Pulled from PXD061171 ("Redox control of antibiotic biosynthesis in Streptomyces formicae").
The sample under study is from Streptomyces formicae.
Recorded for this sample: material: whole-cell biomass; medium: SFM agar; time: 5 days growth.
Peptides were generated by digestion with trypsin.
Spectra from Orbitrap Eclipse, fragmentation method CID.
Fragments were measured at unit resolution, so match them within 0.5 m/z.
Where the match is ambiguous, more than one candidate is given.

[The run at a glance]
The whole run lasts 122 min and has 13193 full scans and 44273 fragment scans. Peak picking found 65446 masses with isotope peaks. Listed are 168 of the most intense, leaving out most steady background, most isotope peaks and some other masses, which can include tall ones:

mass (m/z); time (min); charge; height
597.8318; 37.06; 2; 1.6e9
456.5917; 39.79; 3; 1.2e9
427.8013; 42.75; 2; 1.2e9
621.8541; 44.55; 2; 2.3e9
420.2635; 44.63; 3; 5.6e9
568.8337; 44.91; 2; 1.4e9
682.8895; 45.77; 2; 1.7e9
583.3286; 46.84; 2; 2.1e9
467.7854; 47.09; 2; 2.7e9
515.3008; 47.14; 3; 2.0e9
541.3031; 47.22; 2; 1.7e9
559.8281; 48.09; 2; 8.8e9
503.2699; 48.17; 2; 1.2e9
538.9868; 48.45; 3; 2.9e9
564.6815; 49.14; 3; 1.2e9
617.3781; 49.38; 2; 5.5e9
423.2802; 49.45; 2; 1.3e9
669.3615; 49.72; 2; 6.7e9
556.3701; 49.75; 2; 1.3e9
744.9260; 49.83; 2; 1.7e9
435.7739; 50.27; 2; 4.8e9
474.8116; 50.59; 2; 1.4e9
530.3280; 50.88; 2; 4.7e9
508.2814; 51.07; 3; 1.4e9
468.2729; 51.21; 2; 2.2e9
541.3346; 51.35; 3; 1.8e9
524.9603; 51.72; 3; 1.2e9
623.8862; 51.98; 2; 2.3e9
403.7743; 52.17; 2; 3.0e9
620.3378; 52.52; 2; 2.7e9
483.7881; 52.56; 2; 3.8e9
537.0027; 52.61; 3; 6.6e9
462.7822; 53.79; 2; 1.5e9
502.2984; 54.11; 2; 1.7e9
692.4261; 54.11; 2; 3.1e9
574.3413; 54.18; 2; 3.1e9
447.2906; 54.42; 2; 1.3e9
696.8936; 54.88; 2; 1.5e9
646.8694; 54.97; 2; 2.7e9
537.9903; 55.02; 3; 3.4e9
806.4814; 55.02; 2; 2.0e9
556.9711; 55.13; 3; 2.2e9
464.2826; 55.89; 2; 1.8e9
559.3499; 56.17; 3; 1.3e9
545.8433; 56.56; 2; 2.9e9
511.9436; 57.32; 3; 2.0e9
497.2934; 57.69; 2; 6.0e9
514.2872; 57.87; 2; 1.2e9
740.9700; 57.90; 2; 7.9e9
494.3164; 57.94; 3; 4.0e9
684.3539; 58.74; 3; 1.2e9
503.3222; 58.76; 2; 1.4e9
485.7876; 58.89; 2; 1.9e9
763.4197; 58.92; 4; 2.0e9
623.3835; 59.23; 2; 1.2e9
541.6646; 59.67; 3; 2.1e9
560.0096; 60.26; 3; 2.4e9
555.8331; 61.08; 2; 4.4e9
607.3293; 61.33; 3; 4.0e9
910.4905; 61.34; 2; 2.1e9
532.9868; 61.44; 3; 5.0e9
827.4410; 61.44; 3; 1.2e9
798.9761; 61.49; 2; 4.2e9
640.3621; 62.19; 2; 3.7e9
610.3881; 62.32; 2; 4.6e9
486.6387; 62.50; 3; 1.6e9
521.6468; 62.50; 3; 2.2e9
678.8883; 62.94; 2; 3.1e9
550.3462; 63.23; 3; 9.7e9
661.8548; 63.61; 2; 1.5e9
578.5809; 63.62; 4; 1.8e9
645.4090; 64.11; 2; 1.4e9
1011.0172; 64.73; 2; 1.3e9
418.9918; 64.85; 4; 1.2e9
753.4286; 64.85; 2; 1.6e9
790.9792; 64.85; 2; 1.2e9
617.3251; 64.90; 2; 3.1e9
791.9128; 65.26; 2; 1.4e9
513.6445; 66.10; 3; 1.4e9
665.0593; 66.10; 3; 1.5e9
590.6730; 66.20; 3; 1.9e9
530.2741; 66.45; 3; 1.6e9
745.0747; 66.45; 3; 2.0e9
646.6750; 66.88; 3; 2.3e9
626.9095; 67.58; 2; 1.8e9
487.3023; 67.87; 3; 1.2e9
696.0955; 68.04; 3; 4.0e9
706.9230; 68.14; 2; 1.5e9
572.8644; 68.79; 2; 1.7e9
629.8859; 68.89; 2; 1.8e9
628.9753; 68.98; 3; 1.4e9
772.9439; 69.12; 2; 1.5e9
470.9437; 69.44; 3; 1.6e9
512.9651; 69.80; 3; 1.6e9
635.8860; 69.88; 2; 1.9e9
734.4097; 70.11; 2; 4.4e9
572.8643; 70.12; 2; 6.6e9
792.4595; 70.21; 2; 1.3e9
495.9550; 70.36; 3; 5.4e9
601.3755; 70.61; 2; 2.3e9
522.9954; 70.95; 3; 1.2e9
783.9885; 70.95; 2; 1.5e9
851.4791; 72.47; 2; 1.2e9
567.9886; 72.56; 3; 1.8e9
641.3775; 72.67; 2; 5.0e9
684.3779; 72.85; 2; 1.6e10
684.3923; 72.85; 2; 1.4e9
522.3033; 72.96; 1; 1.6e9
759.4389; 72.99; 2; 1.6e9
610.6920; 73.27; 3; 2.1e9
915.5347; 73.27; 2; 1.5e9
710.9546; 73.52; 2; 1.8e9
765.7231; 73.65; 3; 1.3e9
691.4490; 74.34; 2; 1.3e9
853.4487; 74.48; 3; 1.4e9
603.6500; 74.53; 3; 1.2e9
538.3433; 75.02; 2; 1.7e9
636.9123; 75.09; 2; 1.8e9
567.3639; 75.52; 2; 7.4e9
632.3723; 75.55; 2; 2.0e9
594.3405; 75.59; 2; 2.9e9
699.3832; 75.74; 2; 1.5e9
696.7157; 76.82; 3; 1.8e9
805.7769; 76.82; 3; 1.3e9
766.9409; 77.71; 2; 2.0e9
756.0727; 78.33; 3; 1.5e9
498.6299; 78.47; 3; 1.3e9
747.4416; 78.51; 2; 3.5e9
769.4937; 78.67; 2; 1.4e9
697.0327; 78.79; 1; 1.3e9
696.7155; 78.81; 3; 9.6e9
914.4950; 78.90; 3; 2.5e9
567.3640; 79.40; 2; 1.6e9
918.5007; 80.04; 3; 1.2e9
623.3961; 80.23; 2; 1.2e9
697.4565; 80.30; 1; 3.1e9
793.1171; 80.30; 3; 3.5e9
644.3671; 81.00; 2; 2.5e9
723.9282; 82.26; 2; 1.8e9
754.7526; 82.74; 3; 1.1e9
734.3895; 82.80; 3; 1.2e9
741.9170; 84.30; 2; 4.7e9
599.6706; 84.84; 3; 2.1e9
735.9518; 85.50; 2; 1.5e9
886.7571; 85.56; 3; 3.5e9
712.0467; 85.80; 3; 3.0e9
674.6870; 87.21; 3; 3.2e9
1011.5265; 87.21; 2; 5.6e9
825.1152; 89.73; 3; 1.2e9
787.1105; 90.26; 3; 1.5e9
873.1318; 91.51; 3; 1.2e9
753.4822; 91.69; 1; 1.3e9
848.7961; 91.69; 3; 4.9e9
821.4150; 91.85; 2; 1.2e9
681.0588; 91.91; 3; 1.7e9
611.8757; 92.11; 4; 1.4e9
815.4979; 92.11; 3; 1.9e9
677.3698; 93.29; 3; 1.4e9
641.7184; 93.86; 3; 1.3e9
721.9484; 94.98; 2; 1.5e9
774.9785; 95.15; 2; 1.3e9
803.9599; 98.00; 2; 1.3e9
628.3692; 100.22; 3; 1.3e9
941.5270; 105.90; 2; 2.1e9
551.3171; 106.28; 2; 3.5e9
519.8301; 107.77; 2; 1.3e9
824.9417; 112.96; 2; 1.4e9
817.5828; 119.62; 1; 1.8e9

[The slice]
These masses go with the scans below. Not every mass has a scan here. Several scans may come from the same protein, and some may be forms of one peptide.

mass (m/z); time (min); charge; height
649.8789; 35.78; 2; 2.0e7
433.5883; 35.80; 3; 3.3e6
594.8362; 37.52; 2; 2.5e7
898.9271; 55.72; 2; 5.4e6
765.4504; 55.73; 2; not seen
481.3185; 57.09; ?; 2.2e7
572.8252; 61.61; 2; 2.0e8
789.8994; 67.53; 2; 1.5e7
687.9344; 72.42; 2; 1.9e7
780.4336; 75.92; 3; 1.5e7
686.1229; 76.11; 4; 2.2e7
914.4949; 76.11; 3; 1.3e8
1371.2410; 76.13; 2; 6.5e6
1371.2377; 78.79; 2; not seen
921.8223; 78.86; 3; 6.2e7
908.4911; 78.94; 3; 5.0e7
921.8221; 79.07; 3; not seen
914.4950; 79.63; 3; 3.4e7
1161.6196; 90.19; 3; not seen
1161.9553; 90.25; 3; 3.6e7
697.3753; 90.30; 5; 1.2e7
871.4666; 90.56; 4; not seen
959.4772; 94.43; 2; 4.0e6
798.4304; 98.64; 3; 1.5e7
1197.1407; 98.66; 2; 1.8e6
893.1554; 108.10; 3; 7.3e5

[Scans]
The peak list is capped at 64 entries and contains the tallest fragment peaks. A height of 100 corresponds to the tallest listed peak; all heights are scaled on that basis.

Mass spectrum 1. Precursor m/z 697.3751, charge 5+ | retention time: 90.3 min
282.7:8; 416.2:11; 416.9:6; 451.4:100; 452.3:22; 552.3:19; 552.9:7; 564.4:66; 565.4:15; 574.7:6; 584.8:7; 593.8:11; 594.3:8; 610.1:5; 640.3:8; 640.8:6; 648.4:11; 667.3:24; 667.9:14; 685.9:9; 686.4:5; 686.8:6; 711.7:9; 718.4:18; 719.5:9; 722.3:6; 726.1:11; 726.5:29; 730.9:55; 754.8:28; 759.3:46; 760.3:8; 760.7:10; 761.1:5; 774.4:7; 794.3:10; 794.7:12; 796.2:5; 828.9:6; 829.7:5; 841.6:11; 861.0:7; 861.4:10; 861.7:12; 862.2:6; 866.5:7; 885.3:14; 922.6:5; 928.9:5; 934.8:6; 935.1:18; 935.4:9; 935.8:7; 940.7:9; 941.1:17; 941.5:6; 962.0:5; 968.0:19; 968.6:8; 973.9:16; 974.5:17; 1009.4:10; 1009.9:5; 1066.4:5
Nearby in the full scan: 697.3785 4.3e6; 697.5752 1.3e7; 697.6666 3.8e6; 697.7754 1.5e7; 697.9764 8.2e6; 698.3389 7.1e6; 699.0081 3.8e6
Top hit: [TMTpro]-VAAGDIANSTFPVAIPGHSDYDPYGVLK[TMTpro] (85%)
From: Oligopeptide ABC transporter, periplasmic oligopeptide-binding protein OppA (KY5_5630, A0A291QGG7)
Interpreted peaks: {"451.4": "y1", "564.4": "y2", "282.7": "y2 2+", "730.9": "y10 2+", "968.6": "y15 2+", "711.7": "y17 3+", "760.7": "y18 3+", "794.3": "y19 3+", "861.4": "y21 3+", "718.4": "b5", "452.3": "y1 isotope", "565.4": "y2 isotope", "719.5": "b5 isotope"}

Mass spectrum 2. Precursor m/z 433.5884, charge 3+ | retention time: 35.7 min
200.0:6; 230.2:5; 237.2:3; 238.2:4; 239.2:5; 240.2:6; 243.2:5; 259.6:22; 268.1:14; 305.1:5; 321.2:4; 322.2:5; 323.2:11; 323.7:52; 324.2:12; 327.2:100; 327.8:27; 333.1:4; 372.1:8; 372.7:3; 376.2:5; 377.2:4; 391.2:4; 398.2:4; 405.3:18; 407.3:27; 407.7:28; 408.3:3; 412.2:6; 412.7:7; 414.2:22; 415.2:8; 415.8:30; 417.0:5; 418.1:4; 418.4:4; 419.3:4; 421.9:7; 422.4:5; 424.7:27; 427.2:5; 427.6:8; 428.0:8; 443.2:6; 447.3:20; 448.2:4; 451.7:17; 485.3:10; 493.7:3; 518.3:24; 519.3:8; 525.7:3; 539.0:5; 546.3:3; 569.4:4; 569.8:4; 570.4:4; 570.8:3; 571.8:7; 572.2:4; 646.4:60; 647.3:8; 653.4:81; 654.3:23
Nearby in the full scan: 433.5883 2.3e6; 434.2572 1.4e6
Top hit: [TMTpro]-AAAQPAAPAAR (99%)
From: Acyl-CoA carboxylase subunit epsilon (KY5_5713, A0A291QGA8)
Interpreted peaks: {"414.2": "y4", "485.3": "y5", "653.4": "y7", "327.2": "y7 2+", "391.2": "y8 2+", "376.2": "b1", "447.3": "b2", "518.3": "b3", "646.4": "b4", "323.7": "b4 2+", "372.1": "b5 2+", "407.7": "b6 2+", "419.3": "a2", "427.6": "prec-H2O 3+", "415.2": "y4 isotope", "448.2": "b2 isotope", "519.3": "b3 isotope", "647.3": "b4 isotope", "654.3": "y7 isotope"}

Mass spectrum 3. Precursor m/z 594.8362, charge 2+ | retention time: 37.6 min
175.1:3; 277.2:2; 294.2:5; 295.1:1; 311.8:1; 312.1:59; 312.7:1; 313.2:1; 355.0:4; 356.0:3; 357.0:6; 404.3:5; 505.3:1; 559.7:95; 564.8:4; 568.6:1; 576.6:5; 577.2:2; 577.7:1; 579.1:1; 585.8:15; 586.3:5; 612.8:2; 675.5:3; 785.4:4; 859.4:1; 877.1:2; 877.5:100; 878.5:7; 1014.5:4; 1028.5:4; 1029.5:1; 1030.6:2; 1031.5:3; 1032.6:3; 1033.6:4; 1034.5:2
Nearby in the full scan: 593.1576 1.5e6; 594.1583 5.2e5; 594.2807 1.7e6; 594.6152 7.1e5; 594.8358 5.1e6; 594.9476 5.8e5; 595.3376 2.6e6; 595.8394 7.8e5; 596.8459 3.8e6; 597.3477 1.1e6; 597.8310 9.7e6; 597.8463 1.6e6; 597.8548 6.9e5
Top hit: [TMTpro]-VTAVSDHR (99%)
From: Oligopeptide ABC transporter, periplasmic oligopeptide-binding protein OppA (KY5_5630, A0A291QGG7)
Interpreted peaks: {"175.1": "y1", "312.1": "y2", "785.4": "y7", "404.3": "b1", "505.3": "b2", "675.5": "b4", "877.5": "b6", "1014.5": "b7", "294.2": "y2-H2O", "585.8": "prec-H2O 2+", "878.5": "b6 isotope"}

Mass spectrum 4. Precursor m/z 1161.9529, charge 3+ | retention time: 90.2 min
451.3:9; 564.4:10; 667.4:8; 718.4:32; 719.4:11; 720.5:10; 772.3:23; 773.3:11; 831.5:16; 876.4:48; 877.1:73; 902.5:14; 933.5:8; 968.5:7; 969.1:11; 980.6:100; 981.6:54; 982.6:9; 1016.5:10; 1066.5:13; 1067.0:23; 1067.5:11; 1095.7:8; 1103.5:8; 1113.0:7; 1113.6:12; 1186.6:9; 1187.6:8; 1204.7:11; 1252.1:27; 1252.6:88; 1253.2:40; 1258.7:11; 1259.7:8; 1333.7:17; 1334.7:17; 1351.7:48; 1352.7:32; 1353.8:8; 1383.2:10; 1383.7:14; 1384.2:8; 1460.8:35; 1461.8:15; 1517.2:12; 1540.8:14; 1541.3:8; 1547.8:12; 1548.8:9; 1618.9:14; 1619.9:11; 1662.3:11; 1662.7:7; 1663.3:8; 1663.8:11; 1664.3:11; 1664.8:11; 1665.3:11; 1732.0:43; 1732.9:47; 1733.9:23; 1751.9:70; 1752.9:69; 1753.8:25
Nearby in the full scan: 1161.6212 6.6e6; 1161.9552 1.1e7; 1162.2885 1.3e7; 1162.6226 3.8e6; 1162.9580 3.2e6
Top hit: [TMTpro]-VAAGDIANSTFPVAIPGHSDYDPYGVLK[TMTpro] with an M+1 precursor (40%)
From: Oligopeptide ABC transporter, periplasmic oligopeptide-binding protein OppA (KY5_5630, A0A291QGG7), if the peptide is right
Interpreted peaks: {"451.3": "y1", "564.4": "y2", "720.5": "y4", "980.6": "y6", "1095.7": "y7", "1258.7": "y8", "1460.8": "y10", "1751.9": "y13", "876.4": "y13 2+", "933.5": "y14 2+", "968.5": "y15 2+", "1067.0": "y17 2+", "1383.7": "y23 2+", "1540.8": "y27 2+", "718.4": "b5", "831.5": "b6", "902.5": "b7", "1016.5": "b8", "1103.5": "b9", "1204.7": "b10", "1351.7": "b11", "1547.8": "b13", "1618.9": "b14", "1732.0": "b15", "1113.6": "b20 2+", "1252.6": "b22 2+", "1517.2": "b27 2+", "1186.6": "b10-H2O", "1333.7": "b11-H2O", "719.4": "b5 isotope", "981.6": "y6 isotope", "1259.7": "y8 isotope", "1352.7": "b11 isotope", "1461.8": "y10 isotope", "1548.8": "b13 isotope", "1619.9": "b14 isotope", "1732.9": "b15 isotope", "1752.9": "y13 isotope"}

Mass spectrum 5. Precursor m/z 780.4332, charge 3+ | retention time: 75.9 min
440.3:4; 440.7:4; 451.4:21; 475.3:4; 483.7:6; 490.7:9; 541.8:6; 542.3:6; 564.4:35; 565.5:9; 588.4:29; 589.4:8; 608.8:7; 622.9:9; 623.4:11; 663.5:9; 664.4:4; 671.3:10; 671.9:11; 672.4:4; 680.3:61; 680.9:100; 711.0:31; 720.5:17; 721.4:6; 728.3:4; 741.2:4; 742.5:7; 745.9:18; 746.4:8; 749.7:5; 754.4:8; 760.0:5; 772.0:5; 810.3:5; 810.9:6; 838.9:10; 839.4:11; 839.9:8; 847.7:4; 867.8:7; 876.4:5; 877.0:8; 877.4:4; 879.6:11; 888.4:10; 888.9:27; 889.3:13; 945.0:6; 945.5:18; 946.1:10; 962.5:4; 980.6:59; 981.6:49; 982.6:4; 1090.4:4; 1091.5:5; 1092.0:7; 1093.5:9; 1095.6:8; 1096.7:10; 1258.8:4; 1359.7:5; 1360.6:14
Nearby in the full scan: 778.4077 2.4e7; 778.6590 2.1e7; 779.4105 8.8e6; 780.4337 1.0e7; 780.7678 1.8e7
Top hit: [TMTpro]-VAIPGHSDYDPYGVLK[TMTpro] (99%)
From: Oligopeptide ABC transporter, periplasmic oligopeptide-binding protein OppA (KY5_5630, A0A291QGG7)
Interpreted peaks: {"451.4": "y1", "564.4": "y2", "663.5": "y3", "720.5": "y4", "980.6": "y6", "490.7": "y6 2+", "1095.6": "y7", "1258.8": "y8", "475.3": "b2", "588.4": "b3", "742.5": "b5", "879.6": "b6", "440.3": "b6 2+", "622.9": "b9 2+", "1359.7": "b10", "680.3": "b10 2+", "839.4": "b13 2+", "888.9": "b14 2+", "945.5": "b15 2+", "671.3": "b10-H2O 2+", "565.5": "y2 isotope", "589.4": "b3 isotope", "664.4": "y3 isotope", "721.4": "y4 isotope"}

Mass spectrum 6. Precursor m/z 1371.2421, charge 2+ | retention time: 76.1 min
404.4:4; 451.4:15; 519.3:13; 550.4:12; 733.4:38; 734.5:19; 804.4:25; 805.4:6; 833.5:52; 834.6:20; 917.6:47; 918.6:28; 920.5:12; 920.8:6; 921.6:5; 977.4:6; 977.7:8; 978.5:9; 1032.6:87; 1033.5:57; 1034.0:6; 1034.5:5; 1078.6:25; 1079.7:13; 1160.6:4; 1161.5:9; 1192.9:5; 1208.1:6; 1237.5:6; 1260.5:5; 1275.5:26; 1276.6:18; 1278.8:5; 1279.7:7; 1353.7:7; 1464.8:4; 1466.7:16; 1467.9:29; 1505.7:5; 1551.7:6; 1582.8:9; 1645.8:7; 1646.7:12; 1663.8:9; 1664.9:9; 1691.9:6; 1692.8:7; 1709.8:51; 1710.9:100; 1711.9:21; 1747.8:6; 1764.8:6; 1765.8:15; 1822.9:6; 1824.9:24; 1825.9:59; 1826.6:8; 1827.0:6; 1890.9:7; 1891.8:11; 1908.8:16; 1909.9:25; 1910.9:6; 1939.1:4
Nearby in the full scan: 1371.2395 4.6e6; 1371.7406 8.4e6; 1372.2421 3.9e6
Top hit: [TMTpro]-VDVDALDGADTSSITGSPSVVK[TMTpro] (99%)
From: Oligopeptide ABC transporter, periplasmic oligopeptide-binding protein OppA (KY5_5630, A0A291QGG7)
Interpreted peaks: {"451.4": "y1", "550.4": "y2", "833.5": "y5", "920.5": "y6", "977.7": "y7", "1078.6": "y8", "1278.8": "y10", "1466.7": "y12", "1709.8": "y15", "1824.9": "y16", "404.4": "b1", "519.3": "b2", "733.4": "b4", "804.4": "b5", "917.6": "b6", "1032.6": "b7", "1160.6": "b9", "1275.5": "b10", "1663.8": "b14", "1764.8": "b15", "1908.8": "b17", "1691.9": "y15-H2O", "1692.8": "y15-NH3", "1645.8": "b14-H2O", "1747.8": "b15-NH3", "1890.9": "b17-H2O", "734.5": "b4 isotope", "805.4": "b5 isotope", "834.6": "y5 isotope", "918.6": "b6 isotope", "1033.5": "b7 isotope", "1079.7": "y8 isotope", "1276.6": "b10 isotope", "1664.9": "b14 isotope"}

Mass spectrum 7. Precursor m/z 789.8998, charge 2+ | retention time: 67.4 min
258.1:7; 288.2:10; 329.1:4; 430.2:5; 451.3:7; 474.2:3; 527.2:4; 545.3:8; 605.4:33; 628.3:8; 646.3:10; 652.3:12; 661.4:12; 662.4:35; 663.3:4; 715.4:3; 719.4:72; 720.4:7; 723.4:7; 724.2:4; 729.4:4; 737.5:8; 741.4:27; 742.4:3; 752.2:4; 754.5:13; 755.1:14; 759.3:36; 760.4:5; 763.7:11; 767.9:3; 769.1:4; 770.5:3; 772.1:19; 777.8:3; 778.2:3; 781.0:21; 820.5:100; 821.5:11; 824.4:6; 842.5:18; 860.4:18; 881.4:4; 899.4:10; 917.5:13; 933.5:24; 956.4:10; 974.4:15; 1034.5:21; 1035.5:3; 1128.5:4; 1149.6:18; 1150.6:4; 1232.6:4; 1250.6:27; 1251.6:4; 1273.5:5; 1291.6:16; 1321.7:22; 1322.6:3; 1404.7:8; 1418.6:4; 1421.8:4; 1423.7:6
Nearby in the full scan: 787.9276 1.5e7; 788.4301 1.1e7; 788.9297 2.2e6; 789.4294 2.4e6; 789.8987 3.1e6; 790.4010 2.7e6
Top hit: AWATDTITGGPGYIR (99%)
From: Oligopeptide ABC transporter, periplasmic oligopeptide-binding protein OppA (KY5_5630, A0A291QGG7)
Interpreted peaks: {"288.2": "y2", "451.3": "y3", "605.4": "y5", "662.4": "y6", "719.4": "y7", "820.5": "y8", "933.5": "y9", "1034.5": "y10", "1149.6": "y11", "1250.6": "y12", "1321.7": "y13", "661.4": "y13 2+", "754.5": "y14 2+", "258.1": "b2", "329.1": "b3", "430.2": "b4", "545.3": "b5", "646.3": "b6", "759.3": "b7", "860.4": "b8", "917.5": "b9", "974.4": "b10", "1128.5": "b12", "1291.6": "b13", "1404.7": "b14", "1232.6": "y12-H2O", "652.3": "y13-H2O 2+", "527.2": "b5-H2O", "628.3": "b6-H2O", "741.4": "b7-H2O", "842.5": "b8-H2O", "899.4": "b9-H2O", "956.4": "b10-H2O", "1273.5": "b13-H2O", "781.0": "prec-H2O 2+", "663.3": "y6 isotope", "720.4": "y7 isotope", "760.4": "b7 isotope", "821.5": "y8 isotope", "1035.5": "y10 isotope", "1150.6": "y11 isotope", "1251.6": "y12 isotope", "1322.6": "y13 isotope"}

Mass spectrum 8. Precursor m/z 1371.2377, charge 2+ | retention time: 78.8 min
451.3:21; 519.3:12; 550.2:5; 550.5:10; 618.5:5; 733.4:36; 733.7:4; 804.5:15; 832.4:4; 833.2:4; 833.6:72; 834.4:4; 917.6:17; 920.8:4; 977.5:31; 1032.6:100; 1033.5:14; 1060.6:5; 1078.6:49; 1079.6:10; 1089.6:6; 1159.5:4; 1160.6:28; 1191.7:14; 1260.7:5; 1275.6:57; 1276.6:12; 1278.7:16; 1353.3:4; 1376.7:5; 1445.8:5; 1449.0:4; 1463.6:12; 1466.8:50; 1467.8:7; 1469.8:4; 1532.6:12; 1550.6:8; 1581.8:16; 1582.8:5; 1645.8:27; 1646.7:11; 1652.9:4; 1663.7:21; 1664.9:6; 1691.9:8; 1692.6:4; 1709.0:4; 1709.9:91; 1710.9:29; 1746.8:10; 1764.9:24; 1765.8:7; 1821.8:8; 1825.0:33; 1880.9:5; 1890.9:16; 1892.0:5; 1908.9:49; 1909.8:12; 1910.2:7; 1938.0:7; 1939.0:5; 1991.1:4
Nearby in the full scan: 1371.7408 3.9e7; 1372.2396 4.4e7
The same precursor as scan 6, but 3 min later. Recurring here: that scan's y2, y5, y7, y8, y10, y12, y15 and y16.
Top hit: [TMTpro]-VDVDALDGADTSSITGSPSVVK[TMTpro] (99%)
From: Oligopeptide ABC transporter, periplasmic oligopeptide-binding protein OppA (KY5_5630, A0A291QGG7)
Interpreted peaks: {"451.3": "y1", "550.5": "y2", "833.6": "y5", "977.5": "y7", "1078.6": "y8", "1191.7": "y9", "1278.7": "y10", "1466.8": "y12", "1581.8": "y13", "1652.9": "y14", "1709.9": "y15", "1825.0": "y16", "1938.0": "y17", "519.3": "b2", "618.5": "b3", "733.4": "b4", "804.5": "b5", "917.6": "b6", "1032.6": "b7", "1089.6": "b8", "1160.6": "b9", "1275.6": "b10", "1376.7": "b11", "1463.6": "b12", "1550.6": "b13", "1663.7": "b14", "1764.9": "b15", "1821.8": "b16", "1908.9": "b17", "1060.6": "y8-H2O", "1260.7": "y10-H2O", "1691.9": "y15-H2O", "1991.1": "y18-H2O", "1445.8": "b12-H2O", "1532.6": "b13-H2O", "1645.8": "b14-H2O", "1746.8": "b15-H2O", "1890.9": "b17-H2O", "1880.9": "a17", "1033.5": "b7 isotope", "1079.6": "y8 isotope", "1276.6": "b10 isotope", "1467.8": "y12 isotope", "1582.8": "y13 isotope", "1646.7": "b14-H2O isotope", "1664.9": "b14 isotope", "1710.9": "y15 isotope", "1765.8": "b15 isotope", "1892.0": "b17-H2O isotope", "1909.8": "b17 isotope", "1939.0": "y17 isotope"}

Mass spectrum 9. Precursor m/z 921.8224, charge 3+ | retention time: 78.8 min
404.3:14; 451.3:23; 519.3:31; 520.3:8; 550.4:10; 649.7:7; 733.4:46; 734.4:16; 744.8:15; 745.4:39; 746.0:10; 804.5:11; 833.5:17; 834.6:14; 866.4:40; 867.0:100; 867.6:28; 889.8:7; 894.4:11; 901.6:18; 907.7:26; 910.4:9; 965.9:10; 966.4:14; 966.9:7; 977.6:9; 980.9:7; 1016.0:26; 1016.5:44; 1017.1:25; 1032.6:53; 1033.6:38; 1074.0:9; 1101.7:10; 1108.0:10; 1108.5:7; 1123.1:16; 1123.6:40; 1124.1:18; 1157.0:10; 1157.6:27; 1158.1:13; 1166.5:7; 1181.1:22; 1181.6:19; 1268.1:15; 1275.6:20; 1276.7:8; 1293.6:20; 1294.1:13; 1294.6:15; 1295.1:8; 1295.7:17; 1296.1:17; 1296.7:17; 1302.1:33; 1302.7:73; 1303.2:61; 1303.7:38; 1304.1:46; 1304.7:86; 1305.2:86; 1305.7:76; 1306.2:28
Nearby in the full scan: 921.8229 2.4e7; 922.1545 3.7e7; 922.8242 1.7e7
Top hit: unidentified

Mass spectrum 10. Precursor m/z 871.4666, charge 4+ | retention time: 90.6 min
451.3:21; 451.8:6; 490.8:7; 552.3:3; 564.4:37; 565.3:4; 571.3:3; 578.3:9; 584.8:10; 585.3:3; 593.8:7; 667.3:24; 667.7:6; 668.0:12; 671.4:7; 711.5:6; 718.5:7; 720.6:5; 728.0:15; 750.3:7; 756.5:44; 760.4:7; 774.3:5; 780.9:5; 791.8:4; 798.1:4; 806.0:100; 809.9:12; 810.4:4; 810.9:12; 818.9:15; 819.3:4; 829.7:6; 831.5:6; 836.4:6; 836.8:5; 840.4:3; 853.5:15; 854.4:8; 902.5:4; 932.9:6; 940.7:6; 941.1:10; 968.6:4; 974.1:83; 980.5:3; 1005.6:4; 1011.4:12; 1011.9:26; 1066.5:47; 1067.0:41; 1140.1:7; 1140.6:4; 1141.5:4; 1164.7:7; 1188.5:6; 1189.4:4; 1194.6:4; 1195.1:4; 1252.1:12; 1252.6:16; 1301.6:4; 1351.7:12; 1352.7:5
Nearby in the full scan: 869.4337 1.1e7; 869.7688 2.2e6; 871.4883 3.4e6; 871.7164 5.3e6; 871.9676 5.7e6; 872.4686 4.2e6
Same neutral mass as scan 1, in a different charge state and at about the same time. Recurring here: that scan's b5, y1, y2 and y15 2+.
Top hit: [TMTpro]-VAAGDIANSTFPVAIPGHSDYDPYGVLK[TMTpro] (99%)
From: Oligopeptide ABC transporter, periplasmic oligopeptide-binding protein OppA (KY5_5630, A0A291QGG7)
Interpreted peaks: {"451.3": "y1", "564.4": "y2", "720.6": "y4", "980.5": "y6", "932.9": "y14 2+", "968.6": "y15 2+", "1066.5": "y17 2+", "1140.1": "y18 2+", "718.5": "b5", "831.5": "b6", "902.5": "b7", "1351.7": "b11", "809.9": "b14 2+", "1011.9": "b18 2+", "1194.6": "b21 2+", "1252.1": "b22 2+", "585.3": "b4-H2O", "974.1": "y25-H2O 3+ or b26 3+", "565.3": "y2 isotope", "1352.7": "b11 isotope"}

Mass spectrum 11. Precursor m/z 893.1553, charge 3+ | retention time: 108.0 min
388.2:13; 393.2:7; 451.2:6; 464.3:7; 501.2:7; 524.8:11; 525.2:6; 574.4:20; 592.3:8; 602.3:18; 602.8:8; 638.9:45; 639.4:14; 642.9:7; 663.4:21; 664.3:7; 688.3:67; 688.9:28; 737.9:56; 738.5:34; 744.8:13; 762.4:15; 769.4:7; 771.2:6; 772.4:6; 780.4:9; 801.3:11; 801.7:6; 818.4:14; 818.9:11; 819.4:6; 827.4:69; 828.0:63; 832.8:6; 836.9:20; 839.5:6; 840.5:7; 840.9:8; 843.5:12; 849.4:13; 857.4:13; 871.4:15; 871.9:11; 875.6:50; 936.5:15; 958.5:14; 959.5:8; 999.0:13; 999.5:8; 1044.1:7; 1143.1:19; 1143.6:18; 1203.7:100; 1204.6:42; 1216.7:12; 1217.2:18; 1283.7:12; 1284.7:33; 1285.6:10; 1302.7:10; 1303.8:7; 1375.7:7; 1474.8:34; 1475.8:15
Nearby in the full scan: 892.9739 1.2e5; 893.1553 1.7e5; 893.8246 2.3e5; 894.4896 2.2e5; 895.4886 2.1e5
Top hit: [TMTpro]-APEFGLEVEVVPAVSSVAQAFAR (90%)
From: Cobalt-precorrin-6y C5-methyltransferase (KY5_1341c, A0A291Q3S9)
Interpreted peaks: {"393.2": "y3", "464.3": "y4", "592.3": "y5", "663.4": "y6", "762.4": "y7", "849.4": "y8", "936.5": "y9", "1203.7": "y12", "1302.7": "y13", "638.9": "b9 2+", "1375.7": "b10", "1474.8": "b11", "737.9": "b11 2+", "958.5": "b16 2+", "1216.7": "b21 2+", "642.9": "y13-H2O 2+", "999.0": "b17-H2O 2+", "602.3": "b3 or y12 2+", "664.3": "y6 isotope", "1204.6": "y12 isotope", "1303.8": "y13 isotope", "1475.8": "b11 isotope"}

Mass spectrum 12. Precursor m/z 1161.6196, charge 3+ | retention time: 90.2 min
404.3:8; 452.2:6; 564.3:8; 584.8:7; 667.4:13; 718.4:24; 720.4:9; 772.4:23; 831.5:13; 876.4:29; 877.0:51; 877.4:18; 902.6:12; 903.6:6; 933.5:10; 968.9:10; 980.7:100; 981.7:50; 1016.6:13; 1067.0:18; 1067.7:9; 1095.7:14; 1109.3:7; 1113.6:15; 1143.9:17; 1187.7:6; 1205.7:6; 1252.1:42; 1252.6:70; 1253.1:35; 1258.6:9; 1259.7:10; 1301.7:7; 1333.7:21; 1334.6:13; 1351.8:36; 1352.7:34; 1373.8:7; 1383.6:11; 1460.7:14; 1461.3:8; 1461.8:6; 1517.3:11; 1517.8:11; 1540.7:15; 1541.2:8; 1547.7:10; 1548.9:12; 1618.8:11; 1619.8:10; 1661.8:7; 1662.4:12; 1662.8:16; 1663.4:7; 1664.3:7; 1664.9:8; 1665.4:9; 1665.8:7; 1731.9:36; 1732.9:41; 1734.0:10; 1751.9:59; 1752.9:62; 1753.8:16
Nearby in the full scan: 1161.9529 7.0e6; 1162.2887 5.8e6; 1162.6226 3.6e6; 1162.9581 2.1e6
Same neutral mass as scan 10, at another charge and at about the same time. Recurring here: scan 10's b7, b11, b22 2+, y2, y4, y6, y15 2+ and y17 2+.
Top hit: [TMTpro]-VAAGDIANSTFPVAIPGHSDYDPYGVLK[TMTpro] (99%)
From: Oligopeptide ABC transporter, periplasmic oligopeptide-binding protein OppA (KY5_5630, A0A291QGG7)
Interpreted peaks: {"564.3": "y2", "720.4": "y4", "980.7": "y6", "1095.7": "y7", "1258.6": "y8", "1373.8": "y9", "1460.7": "y10", "1751.9": "y13", "876.4": "y13 2+", "968.9": "y15 2+", "1067.0": "y17 2+", "1383.6": "y23 2+", "1540.7": "y27 2+", "404.3": "b1", "718.4": "b5", "831.5": "b6", "902.6": "b7", "1016.6": "b8", "1351.8": "b11", "1547.7": "b13", "1618.8": "b14", "1731.9": "b15", "1113.6": "b20 2+", "1252.6": "b22 2+", "1187.7": "b10-NH3", "1333.7": "b11-H2O", "903.6": "b7 isotope", "981.7": "y6 isotope", "1352.7": "b11 isotope", "1548.9": "b13 isotope", "1619.8": "b14 isotope", "1732.9": "b15 isotope", "1752.9": "y13 isotope"}

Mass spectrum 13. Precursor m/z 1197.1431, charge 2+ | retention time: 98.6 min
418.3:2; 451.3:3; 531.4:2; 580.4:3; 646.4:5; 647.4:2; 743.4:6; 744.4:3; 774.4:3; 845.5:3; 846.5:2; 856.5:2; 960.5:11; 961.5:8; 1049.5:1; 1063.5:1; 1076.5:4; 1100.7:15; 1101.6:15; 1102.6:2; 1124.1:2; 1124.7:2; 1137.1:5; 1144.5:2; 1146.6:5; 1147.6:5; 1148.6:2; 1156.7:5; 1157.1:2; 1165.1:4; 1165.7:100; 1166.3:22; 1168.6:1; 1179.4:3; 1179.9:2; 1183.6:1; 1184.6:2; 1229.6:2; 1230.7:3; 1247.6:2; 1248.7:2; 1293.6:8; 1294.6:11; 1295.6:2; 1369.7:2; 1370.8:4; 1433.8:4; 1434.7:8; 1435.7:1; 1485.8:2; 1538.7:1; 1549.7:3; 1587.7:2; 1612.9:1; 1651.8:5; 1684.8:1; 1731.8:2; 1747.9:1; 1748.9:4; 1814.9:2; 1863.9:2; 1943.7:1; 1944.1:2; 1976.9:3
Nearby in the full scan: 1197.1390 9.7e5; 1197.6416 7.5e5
Top hit: [TMTpro]-ILDQADWM[Oxidation]PFLYEK[TMTpro] (99%)
From: Oligopeptide ABC transporter, periplasmic oligopeptide-binding protein OppA (KY5_5630, A0A291QGG7)
Interpreted peaks: {"451.3": "y1", "580.4": "y2", "743.4": "y3", "856.5": "y4", "1100.7": "y6", "1433.8": "y8", "418.3": "b1", "531.4": "b2", "646.4": "b3", "774.4": "b4", "845.5": "b5", "960.5": "b6", "1146.6": "b7", "1293.6": "b8", "1229.6": "y7-H2O", "1230.7": "y7-NH3", "647.4": "b3 isotope", "744.4": "y3 isotope", "961.5": "b6 isotope", "1147.6": "b7 isotope"}

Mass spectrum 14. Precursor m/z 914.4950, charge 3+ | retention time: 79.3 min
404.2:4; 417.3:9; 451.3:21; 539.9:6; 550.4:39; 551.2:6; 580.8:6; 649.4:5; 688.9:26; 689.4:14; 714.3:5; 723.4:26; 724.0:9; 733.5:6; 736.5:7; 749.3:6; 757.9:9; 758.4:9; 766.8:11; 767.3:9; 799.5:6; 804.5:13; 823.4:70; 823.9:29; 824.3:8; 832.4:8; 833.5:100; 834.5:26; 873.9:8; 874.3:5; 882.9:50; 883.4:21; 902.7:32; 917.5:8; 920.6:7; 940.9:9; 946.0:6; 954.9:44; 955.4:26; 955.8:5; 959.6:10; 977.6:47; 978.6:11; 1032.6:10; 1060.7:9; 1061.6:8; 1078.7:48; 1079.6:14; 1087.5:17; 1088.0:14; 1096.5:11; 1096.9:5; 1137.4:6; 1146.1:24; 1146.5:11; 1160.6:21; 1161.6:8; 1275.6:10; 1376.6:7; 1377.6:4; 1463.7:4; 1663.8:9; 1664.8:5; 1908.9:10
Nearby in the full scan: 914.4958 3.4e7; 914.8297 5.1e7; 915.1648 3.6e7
The same neutral mass as scan 8, at another charge. Recurring here: scan 8's b12, b14, b17, y1, y2, y5, y7 and y8.
Top hit: [TMTpro]-VDVDALDGADTSSITGSPSVVK[TMTpro] (99%)
From: Oligopeptide ABC transporter, periplasmic oligopeptide-binding protein OppA (KY5_5630, A0A291QGG7)
Interpreted peaks: {"451.3": "y1", "550.4": "y2", "649.4": "y3", "736.5": "y4", "833.5": "y5", "417.3": "y5 2+", "920.6": "y6", "977.6": "y7", "1078.7": "y8", "539.9": "y8 2+", "404.2": "b1", "733.5": "b4", "804.5": "b5", "917.5": "b6", "1032.6": "b7", "1160.6": "b9", "580.8": "b9 2+", "1275.6": "b10", "1376.6": "b11", "688.9": "b11 2+", "1463.7": "b12", "1663.8": "b14", "832.4": "b14 2+", "882.9": "b15 2+", "1908.9": "b17", "954.9": "b17 2+", "1096.5": "b20 2+", "1146.1": "b21 2+", "959.6": "y7-H2O", "1060.7": "y8-H2O", "723.4": "b12-H2O 2+", "766.8": "b13-H2O 2+", "823.4": "b14-H2O 2+", "873.9": "b15-H2O 2+", "902.7": "b16-H2O 2+", "946.0": "b17-H2O 2+", "1087.5": "b20-H2O 2+", "551.2": "y2 isotope", "834.5": "y5 isotope", "978.6": "y7 isotope", "1079.6": "y8 isotope", "1161.6": "b9 isotope", "1377.6": "b11 isotope", "1664.8": "b14 isotope"}

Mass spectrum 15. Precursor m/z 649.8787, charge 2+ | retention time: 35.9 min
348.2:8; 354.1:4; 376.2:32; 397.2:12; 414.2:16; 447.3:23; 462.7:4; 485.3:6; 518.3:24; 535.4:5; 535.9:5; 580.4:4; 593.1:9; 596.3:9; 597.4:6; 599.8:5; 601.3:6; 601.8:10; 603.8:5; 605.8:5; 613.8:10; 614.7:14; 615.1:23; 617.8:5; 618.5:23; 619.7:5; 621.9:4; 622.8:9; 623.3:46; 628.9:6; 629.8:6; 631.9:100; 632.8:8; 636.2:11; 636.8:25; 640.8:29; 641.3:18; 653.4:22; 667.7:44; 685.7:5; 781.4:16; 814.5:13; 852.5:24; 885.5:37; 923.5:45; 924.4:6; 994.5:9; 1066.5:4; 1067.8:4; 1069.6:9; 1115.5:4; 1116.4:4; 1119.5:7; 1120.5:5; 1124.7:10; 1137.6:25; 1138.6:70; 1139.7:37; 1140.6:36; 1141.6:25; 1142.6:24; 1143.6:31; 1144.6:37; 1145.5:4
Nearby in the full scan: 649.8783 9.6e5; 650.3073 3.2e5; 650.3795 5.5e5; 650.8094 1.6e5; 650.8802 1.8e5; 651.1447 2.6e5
Same neutral mass as scan 2, in a different charge state and at about the same time. Recurring here: that scan's b1, b2, b3, y4, y5 and y7.
Top hit: [TMTpro]-AAAQPAAPAAR (99%)
From: Acyl-CoA carboxylase subunit epsilon (KY5_5713, A0A291QGA8)
Interpreted peaks: {"414.2": "y4", "485.3": "y5", "653.4": "y7", "781.4": "y8", "852.5": "y9", "923.5": "y10", "376.2": "b1", "447.3": "b2", "518.3": "b3", "814.5": "b6", "885.5": "b7", "1124.7": "b10", "397.2": "y4-NH3", "348.2": "a1", "640.8": "prec-H2O 2+", "924.4": "y10 isotope"}

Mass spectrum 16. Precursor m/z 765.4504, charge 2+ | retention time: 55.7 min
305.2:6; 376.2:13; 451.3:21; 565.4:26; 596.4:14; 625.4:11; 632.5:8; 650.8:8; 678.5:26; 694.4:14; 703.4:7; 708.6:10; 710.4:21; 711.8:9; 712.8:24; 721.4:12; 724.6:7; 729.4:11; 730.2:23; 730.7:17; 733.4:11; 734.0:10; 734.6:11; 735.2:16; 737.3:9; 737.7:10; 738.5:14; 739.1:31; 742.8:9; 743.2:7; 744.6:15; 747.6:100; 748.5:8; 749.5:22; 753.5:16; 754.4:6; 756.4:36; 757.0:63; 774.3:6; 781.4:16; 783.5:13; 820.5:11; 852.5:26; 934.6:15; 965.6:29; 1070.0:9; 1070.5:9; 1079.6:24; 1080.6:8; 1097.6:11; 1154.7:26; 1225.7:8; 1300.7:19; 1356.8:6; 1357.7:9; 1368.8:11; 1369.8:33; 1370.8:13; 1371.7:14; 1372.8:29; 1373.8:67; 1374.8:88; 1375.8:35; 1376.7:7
Top hit: [TMTpro]-AGYNAALNK[TMTpro] (99%)
From: Oligopeptide ABC transporter, periplasmic oligopeptide-binding protein OppA (KY5_5630, A0A291QGG7)
Interpreted peaks: {"451.3": "y1", "565.4": "y2", "678.5": "y3", "749.5": "y4", "820.5": "y5", "934.6": "y6", "1097.6": "y7", "1154.7": "y8", "376.2": "b1", "596.4": "b3", "710.4": "b4", "781.4": "b5", "852.5": "b6", "965.6": "b7", "1079.6": "b8", "753.5": "a5", "756.4": "prec-H2O 2+", "1080.6": "b8 isotope"}

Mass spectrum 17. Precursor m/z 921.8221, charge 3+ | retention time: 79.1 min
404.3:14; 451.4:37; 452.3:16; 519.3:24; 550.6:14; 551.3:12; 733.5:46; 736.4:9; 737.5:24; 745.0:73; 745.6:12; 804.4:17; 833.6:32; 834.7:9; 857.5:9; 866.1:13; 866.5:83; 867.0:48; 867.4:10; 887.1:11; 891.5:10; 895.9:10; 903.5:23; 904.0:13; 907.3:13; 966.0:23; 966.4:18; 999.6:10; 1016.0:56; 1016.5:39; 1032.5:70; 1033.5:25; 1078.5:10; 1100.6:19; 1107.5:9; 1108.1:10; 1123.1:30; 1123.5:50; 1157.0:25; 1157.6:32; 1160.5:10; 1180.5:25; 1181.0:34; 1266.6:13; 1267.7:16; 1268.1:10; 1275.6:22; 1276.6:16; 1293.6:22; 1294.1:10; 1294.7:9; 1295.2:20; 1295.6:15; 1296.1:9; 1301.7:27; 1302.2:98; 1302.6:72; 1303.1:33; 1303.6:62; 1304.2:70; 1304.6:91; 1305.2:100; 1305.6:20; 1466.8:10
Top hit: unidentified

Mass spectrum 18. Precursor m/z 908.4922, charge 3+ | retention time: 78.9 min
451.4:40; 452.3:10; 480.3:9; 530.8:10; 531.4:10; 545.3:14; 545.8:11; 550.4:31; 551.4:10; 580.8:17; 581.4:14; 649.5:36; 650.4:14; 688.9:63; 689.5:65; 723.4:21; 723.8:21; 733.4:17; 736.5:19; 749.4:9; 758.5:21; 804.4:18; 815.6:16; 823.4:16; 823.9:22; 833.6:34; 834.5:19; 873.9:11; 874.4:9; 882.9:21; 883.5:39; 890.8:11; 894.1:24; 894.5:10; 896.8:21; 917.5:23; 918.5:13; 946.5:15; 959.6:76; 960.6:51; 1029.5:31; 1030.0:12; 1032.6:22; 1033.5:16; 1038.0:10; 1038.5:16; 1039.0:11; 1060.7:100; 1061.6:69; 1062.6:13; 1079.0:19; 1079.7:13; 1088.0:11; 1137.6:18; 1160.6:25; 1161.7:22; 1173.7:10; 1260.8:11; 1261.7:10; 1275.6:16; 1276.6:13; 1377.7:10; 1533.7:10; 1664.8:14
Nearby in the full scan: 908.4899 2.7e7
Compared with scan 8, this peptide measures about 18.01 Da lighter. The peaks in common include that scan's b4, b5, b6, b7, b10, y1, y2 and y5. Moved by the same mass: that scan's y7 to 959.6, y8 to 1060.7, y9 to 1173.7, y10 to 1260.8.
Top hit: [TMTpro]-VDVDALDGADTSSITGS[Dehydrated]PSVVK[TMTpro] (85%)
From: Oligopeptide ABC transporter, periplasmic oligopeptide-binding protein OppA (KY5_5630, A0A291QGG7)
Interpreted peaks: {"451.4": "y1", "550.4": "y2", "649.5": "y3", "736.5": "y4", "833.6": "y5", "959.6": "y7", "480.3": "y7 2+", "1060.7": "y8", "1173.7": "y9", "1260.8": "y10", "733.4": "b4", "804.4": "b5", "917.5": "b6", "1032.6": "b7", "1275.6": "b10", "688.9": "b11 2+", "882.9": "b15 2+", "946.5": "b17 2+", "1038.5": "b19 2+", "723.4": "b12-H2O 2+", "823.4": "b14-H2O 2+", "1160.6": "b9 or y21 2+", "452.3": "y1 isotope", "551.4": "y2 isotope", "650.4": "y3 isotope", "834.5": "y5 isotope", "918.5": "b6 isotope", "1033.5": "b7 isotope", "1061.6": "y8 isotope", "1261.7": "y10 isotope", "1276.6": "b10 isotope"}

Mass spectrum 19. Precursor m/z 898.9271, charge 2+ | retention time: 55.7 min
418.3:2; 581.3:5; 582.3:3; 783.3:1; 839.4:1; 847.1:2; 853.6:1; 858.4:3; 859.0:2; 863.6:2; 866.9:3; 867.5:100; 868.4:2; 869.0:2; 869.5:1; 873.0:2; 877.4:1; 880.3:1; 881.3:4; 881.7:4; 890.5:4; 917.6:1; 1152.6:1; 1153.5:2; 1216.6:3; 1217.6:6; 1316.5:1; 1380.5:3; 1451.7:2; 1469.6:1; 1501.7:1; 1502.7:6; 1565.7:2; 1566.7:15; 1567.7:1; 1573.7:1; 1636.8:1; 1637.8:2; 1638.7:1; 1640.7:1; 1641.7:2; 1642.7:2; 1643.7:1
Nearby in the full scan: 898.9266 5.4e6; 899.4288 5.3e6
Top hit: [TMTpro]-LTNAYM[Oxidation]SDAYN[Deamidated]GR (45%) or [TMTpro]-LTN[Deamidated]AYM[Oxidation]SDAYNGR (10%)
From: Oligopeptide ABC transporter, periplasmic oligopeptide-binding protein OppA (KY5_5630, A0A291QGG7), if the peptide is right
Interpreted peaks, taking the likeliest candidate: {"581.3": "y5", "418.3": "b1", "867.5": "b5", "1216.6": "b8", "1565.7": "b11", "868.4": "b5 isotope"}

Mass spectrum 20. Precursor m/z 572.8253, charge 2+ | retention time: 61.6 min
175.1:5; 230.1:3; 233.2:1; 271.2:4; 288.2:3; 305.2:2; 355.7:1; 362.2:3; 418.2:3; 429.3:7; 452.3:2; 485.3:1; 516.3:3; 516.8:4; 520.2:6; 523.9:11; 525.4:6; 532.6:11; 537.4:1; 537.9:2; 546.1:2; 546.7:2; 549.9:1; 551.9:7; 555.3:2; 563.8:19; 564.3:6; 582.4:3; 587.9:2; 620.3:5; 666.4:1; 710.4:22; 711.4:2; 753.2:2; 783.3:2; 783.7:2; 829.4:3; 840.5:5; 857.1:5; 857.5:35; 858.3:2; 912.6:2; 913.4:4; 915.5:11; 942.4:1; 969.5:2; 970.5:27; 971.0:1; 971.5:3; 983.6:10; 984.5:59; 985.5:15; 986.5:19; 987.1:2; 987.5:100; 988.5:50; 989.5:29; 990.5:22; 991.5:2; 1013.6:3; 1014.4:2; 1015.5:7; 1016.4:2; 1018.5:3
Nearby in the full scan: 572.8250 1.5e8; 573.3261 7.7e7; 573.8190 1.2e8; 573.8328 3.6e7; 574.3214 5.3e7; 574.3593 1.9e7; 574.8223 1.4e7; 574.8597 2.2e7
Top hit: [TMTpro]-GYGQFIR (99%)
From: Phospho-N-acetylmuramoyl-pentapeptide-transferase (mraY, A0A291Q6G7)
Interpreted peaks: {"175.1": "y1", "288.2": "y2", "620.3": "y5", "362.2": "b1", "525.4": "b2", "582.4": "b3", "710.4": "b4", "857.5": "b5", "970.5": "b6", "271.2": "y2-NH3", "418.2": "y3-NH3", "840.5": "b5-NH3", "829.4": "a5", "563.8": "prec-H2O 2+", "711.4": "b4 isotope", "858.3": "b5 isotope"}

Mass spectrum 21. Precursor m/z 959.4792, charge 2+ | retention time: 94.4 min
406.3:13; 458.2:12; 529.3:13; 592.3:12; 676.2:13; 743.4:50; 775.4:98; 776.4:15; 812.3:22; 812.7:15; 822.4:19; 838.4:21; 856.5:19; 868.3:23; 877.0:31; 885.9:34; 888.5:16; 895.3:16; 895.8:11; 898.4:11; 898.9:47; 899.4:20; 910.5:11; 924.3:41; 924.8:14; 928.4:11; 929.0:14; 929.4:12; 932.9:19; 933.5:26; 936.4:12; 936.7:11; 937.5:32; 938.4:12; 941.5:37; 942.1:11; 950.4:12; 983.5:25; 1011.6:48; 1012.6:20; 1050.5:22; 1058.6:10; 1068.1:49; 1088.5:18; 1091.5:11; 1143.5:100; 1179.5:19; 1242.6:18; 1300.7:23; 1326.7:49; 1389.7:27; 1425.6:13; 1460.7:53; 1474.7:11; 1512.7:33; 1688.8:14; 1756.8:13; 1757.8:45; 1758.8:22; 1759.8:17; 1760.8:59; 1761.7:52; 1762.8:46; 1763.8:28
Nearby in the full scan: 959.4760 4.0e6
Top hit: [TMTpro]-TSVFEC[Carbamidomethyl]DVFAPWR (99%)
From: alanine--tRNA ligase (KY5_1414, A0A291Q499)
Interpreted peaks: {"458.2": "y3", "529.3": "y4", "676.2": "y5", "775.4": "y6", "1050.5": "y8", "1179.5": "y9", "1326.7": "y10", "1425.6": "y11", "1512.7": "y12", "406.3": "b1", "592.3": "b3", "868.3": "b5", "1143.5": "b7", "1242.6": "b8", "1389.7": "b9", "1460.7": "b10", "950.4": "prec-H2O 2+", "776.4": "y6 isotope"}

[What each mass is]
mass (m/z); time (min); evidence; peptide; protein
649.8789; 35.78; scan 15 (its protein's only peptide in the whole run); [TMTpro]-AAAQPAAPAAR; Acyl-CoA carboxylase subunit epsilon (A0A291QGA8) (rests on one peptide)
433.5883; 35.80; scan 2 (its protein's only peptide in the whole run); [TMTpro]-AAAQPAAPAAR; Acyl-CoA carboxylase subunit epsilon (A0A291QGA8) (rests on one peptide)
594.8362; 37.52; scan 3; [TMTpro]-VTAVSDHR; Oligopeptide ABC transporter, periplasmic oligopeptide-binding protein OppA (A0A291QGG7)
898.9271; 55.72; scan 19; [TMTpro]-LTNAYM[Oxidation]SDAYN[Deamidated]GR (only a guess); Oligopeptide ABC transporter, periplasmic oligopeptide-binding protein OppA (A0A291QGG7), if the peptide is right
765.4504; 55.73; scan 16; [TMTpro]-AGYNAALNK[TMTpro]; Oligopeptide ABC transporter, periplasmic oligopeptide-binding protein OppA (A0A291QGG7)
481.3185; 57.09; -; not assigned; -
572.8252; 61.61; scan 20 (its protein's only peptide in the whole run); [TMTpro]-GYGQFIR; mraY (rests on one peptide)
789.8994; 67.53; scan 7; AWATDTITGGPGYIR; Oligopeptide ABC transporter, periplasmic oligopeptide-binding protein OppA (A0A291QGG7)
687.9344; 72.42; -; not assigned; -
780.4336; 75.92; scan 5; [TMTpro]-VAIPGHSDYDPYGVLK[TMTpro]; Oligopeptide ABC transporter, periplasmic oligopeptide-binding protein OppA (A0A291QGG7)
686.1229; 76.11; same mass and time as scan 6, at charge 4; [TMTpro]-VDVDALDGADTSSITGSPSVVK[TMTpro]; Oligopeptide ABC transporter, periplasmic oligopeptide-binding protein OppA (A0A291QGG7)
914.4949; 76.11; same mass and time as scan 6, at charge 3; [TMTpro]-VDVDALDGADTSSITGSPSVVK[TMTpro]; Oligopeptide ABC transporter, periplasmic oligopeptide-binding protein OppA (A0A291QGG7)
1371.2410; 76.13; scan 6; [TMTpro]-VDVDALDGADTSSITGSPSVVK[TMTpro]; Oligopeptide ABC transporter, periplasmic oligopeptide-binding protein OppA (A0A291QGG7)
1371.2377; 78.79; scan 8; [TMTpro]-VDVDALDGADTSSITGSPSVVK[TMTpro]; Oligopeptide ABC transporter, periplasmic oligopeptide-binding protein OppA (A0A291QGG7)
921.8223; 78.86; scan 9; not assigned; -
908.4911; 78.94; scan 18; [TMTpro]-VDVDALDGADTSSITGS[Dehydrated]PSVVK[TMTpro]; Oligopeptide ABC transporter, periplasmic oligopeptide-binding protein OppA (A0A291QGG7)
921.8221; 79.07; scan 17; not assigned; -
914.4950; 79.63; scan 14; [TMTpro]-VDVDALDGADTSSITGSPSVVK[TMTpro]; Oligopeptide ABC transporter, periplasmic oligopeptide-binding protein OppA (A0A291QGG7)
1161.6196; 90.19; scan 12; [TMTpro]-VAAGDIANSTFPVAIPGHSDYDPYGVLK[TMTpro]; Oligopeptide ABC transporter, periplasmic oligopeptide-binding protein OppA (A0A291QGG7)
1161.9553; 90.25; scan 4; [TMTpro]-VAAGDIANSTFPVAIPGHSDYDPYGVLK[TMTpro] with an M+1 precursor (only a guess); Oligopeptide ABC transporter, periplasmic oligopeptide-binding protein OppA (A0A291QGG7), if the peptide is right
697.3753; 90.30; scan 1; [TMTpro]-VAAGDIANSTFPVAIPGHSDYDPYGVLK[TMTpro]; Oligopeptide ABC transporter, periplasmic oligopeptide-binding protein OppA (A0A291QGG7)
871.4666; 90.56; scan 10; [TMTpro]-VAAGDIANSTFPVAIPGHSDYDPYGVLK[TMTpro]; Oligopeptide ABC transporter, periplasmic oligopeptide-binding protein OppA (A0A291QGG7)
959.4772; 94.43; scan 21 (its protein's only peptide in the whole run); [TMTpro]-TSVFEC[Carbamidomethyl]DVFAPWR; alanine--tRNA ligase (A0A291Q499) (rests on one peptide)
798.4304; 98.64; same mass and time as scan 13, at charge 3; [TMTpro]-ILDQADWM[Oxidation]PFLYEK[TMTpro]; Oligopeptide ABC transporter, periplasmic oligopeptide-binding protein OppA (A0A291QGG7)
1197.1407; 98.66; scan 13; [TMTpro]-ILDQADWM[Oxidation]PFLYEK[TMTpro]; Oligopeptide ABC transporter, periplasmic oligopeptide-binding protein OppA (A0A291QGG7)
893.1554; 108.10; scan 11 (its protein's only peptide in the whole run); [TMTpro]-APEFGLEVEVVPAVSSVAQAFAR; Cobalt-precorrin-6y C5-methyltransferase (A0A291Q3S9) (rests on one peptide)

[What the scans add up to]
- Scans 1, 3, 5, 6, 7, 8, 10, 12, 13, 14, 16 and 18: 7 peptides of Oligopeptide ABC transporter, periplasmic oligopeptide-binding protein OppA (KY5_5630, A0A291QGG7). These scans cover residues 40-48, 152-166, 308-315, 364-391, 445-466 and 540-553 of its 584 residues. Scans 4 and 19 may belong here too.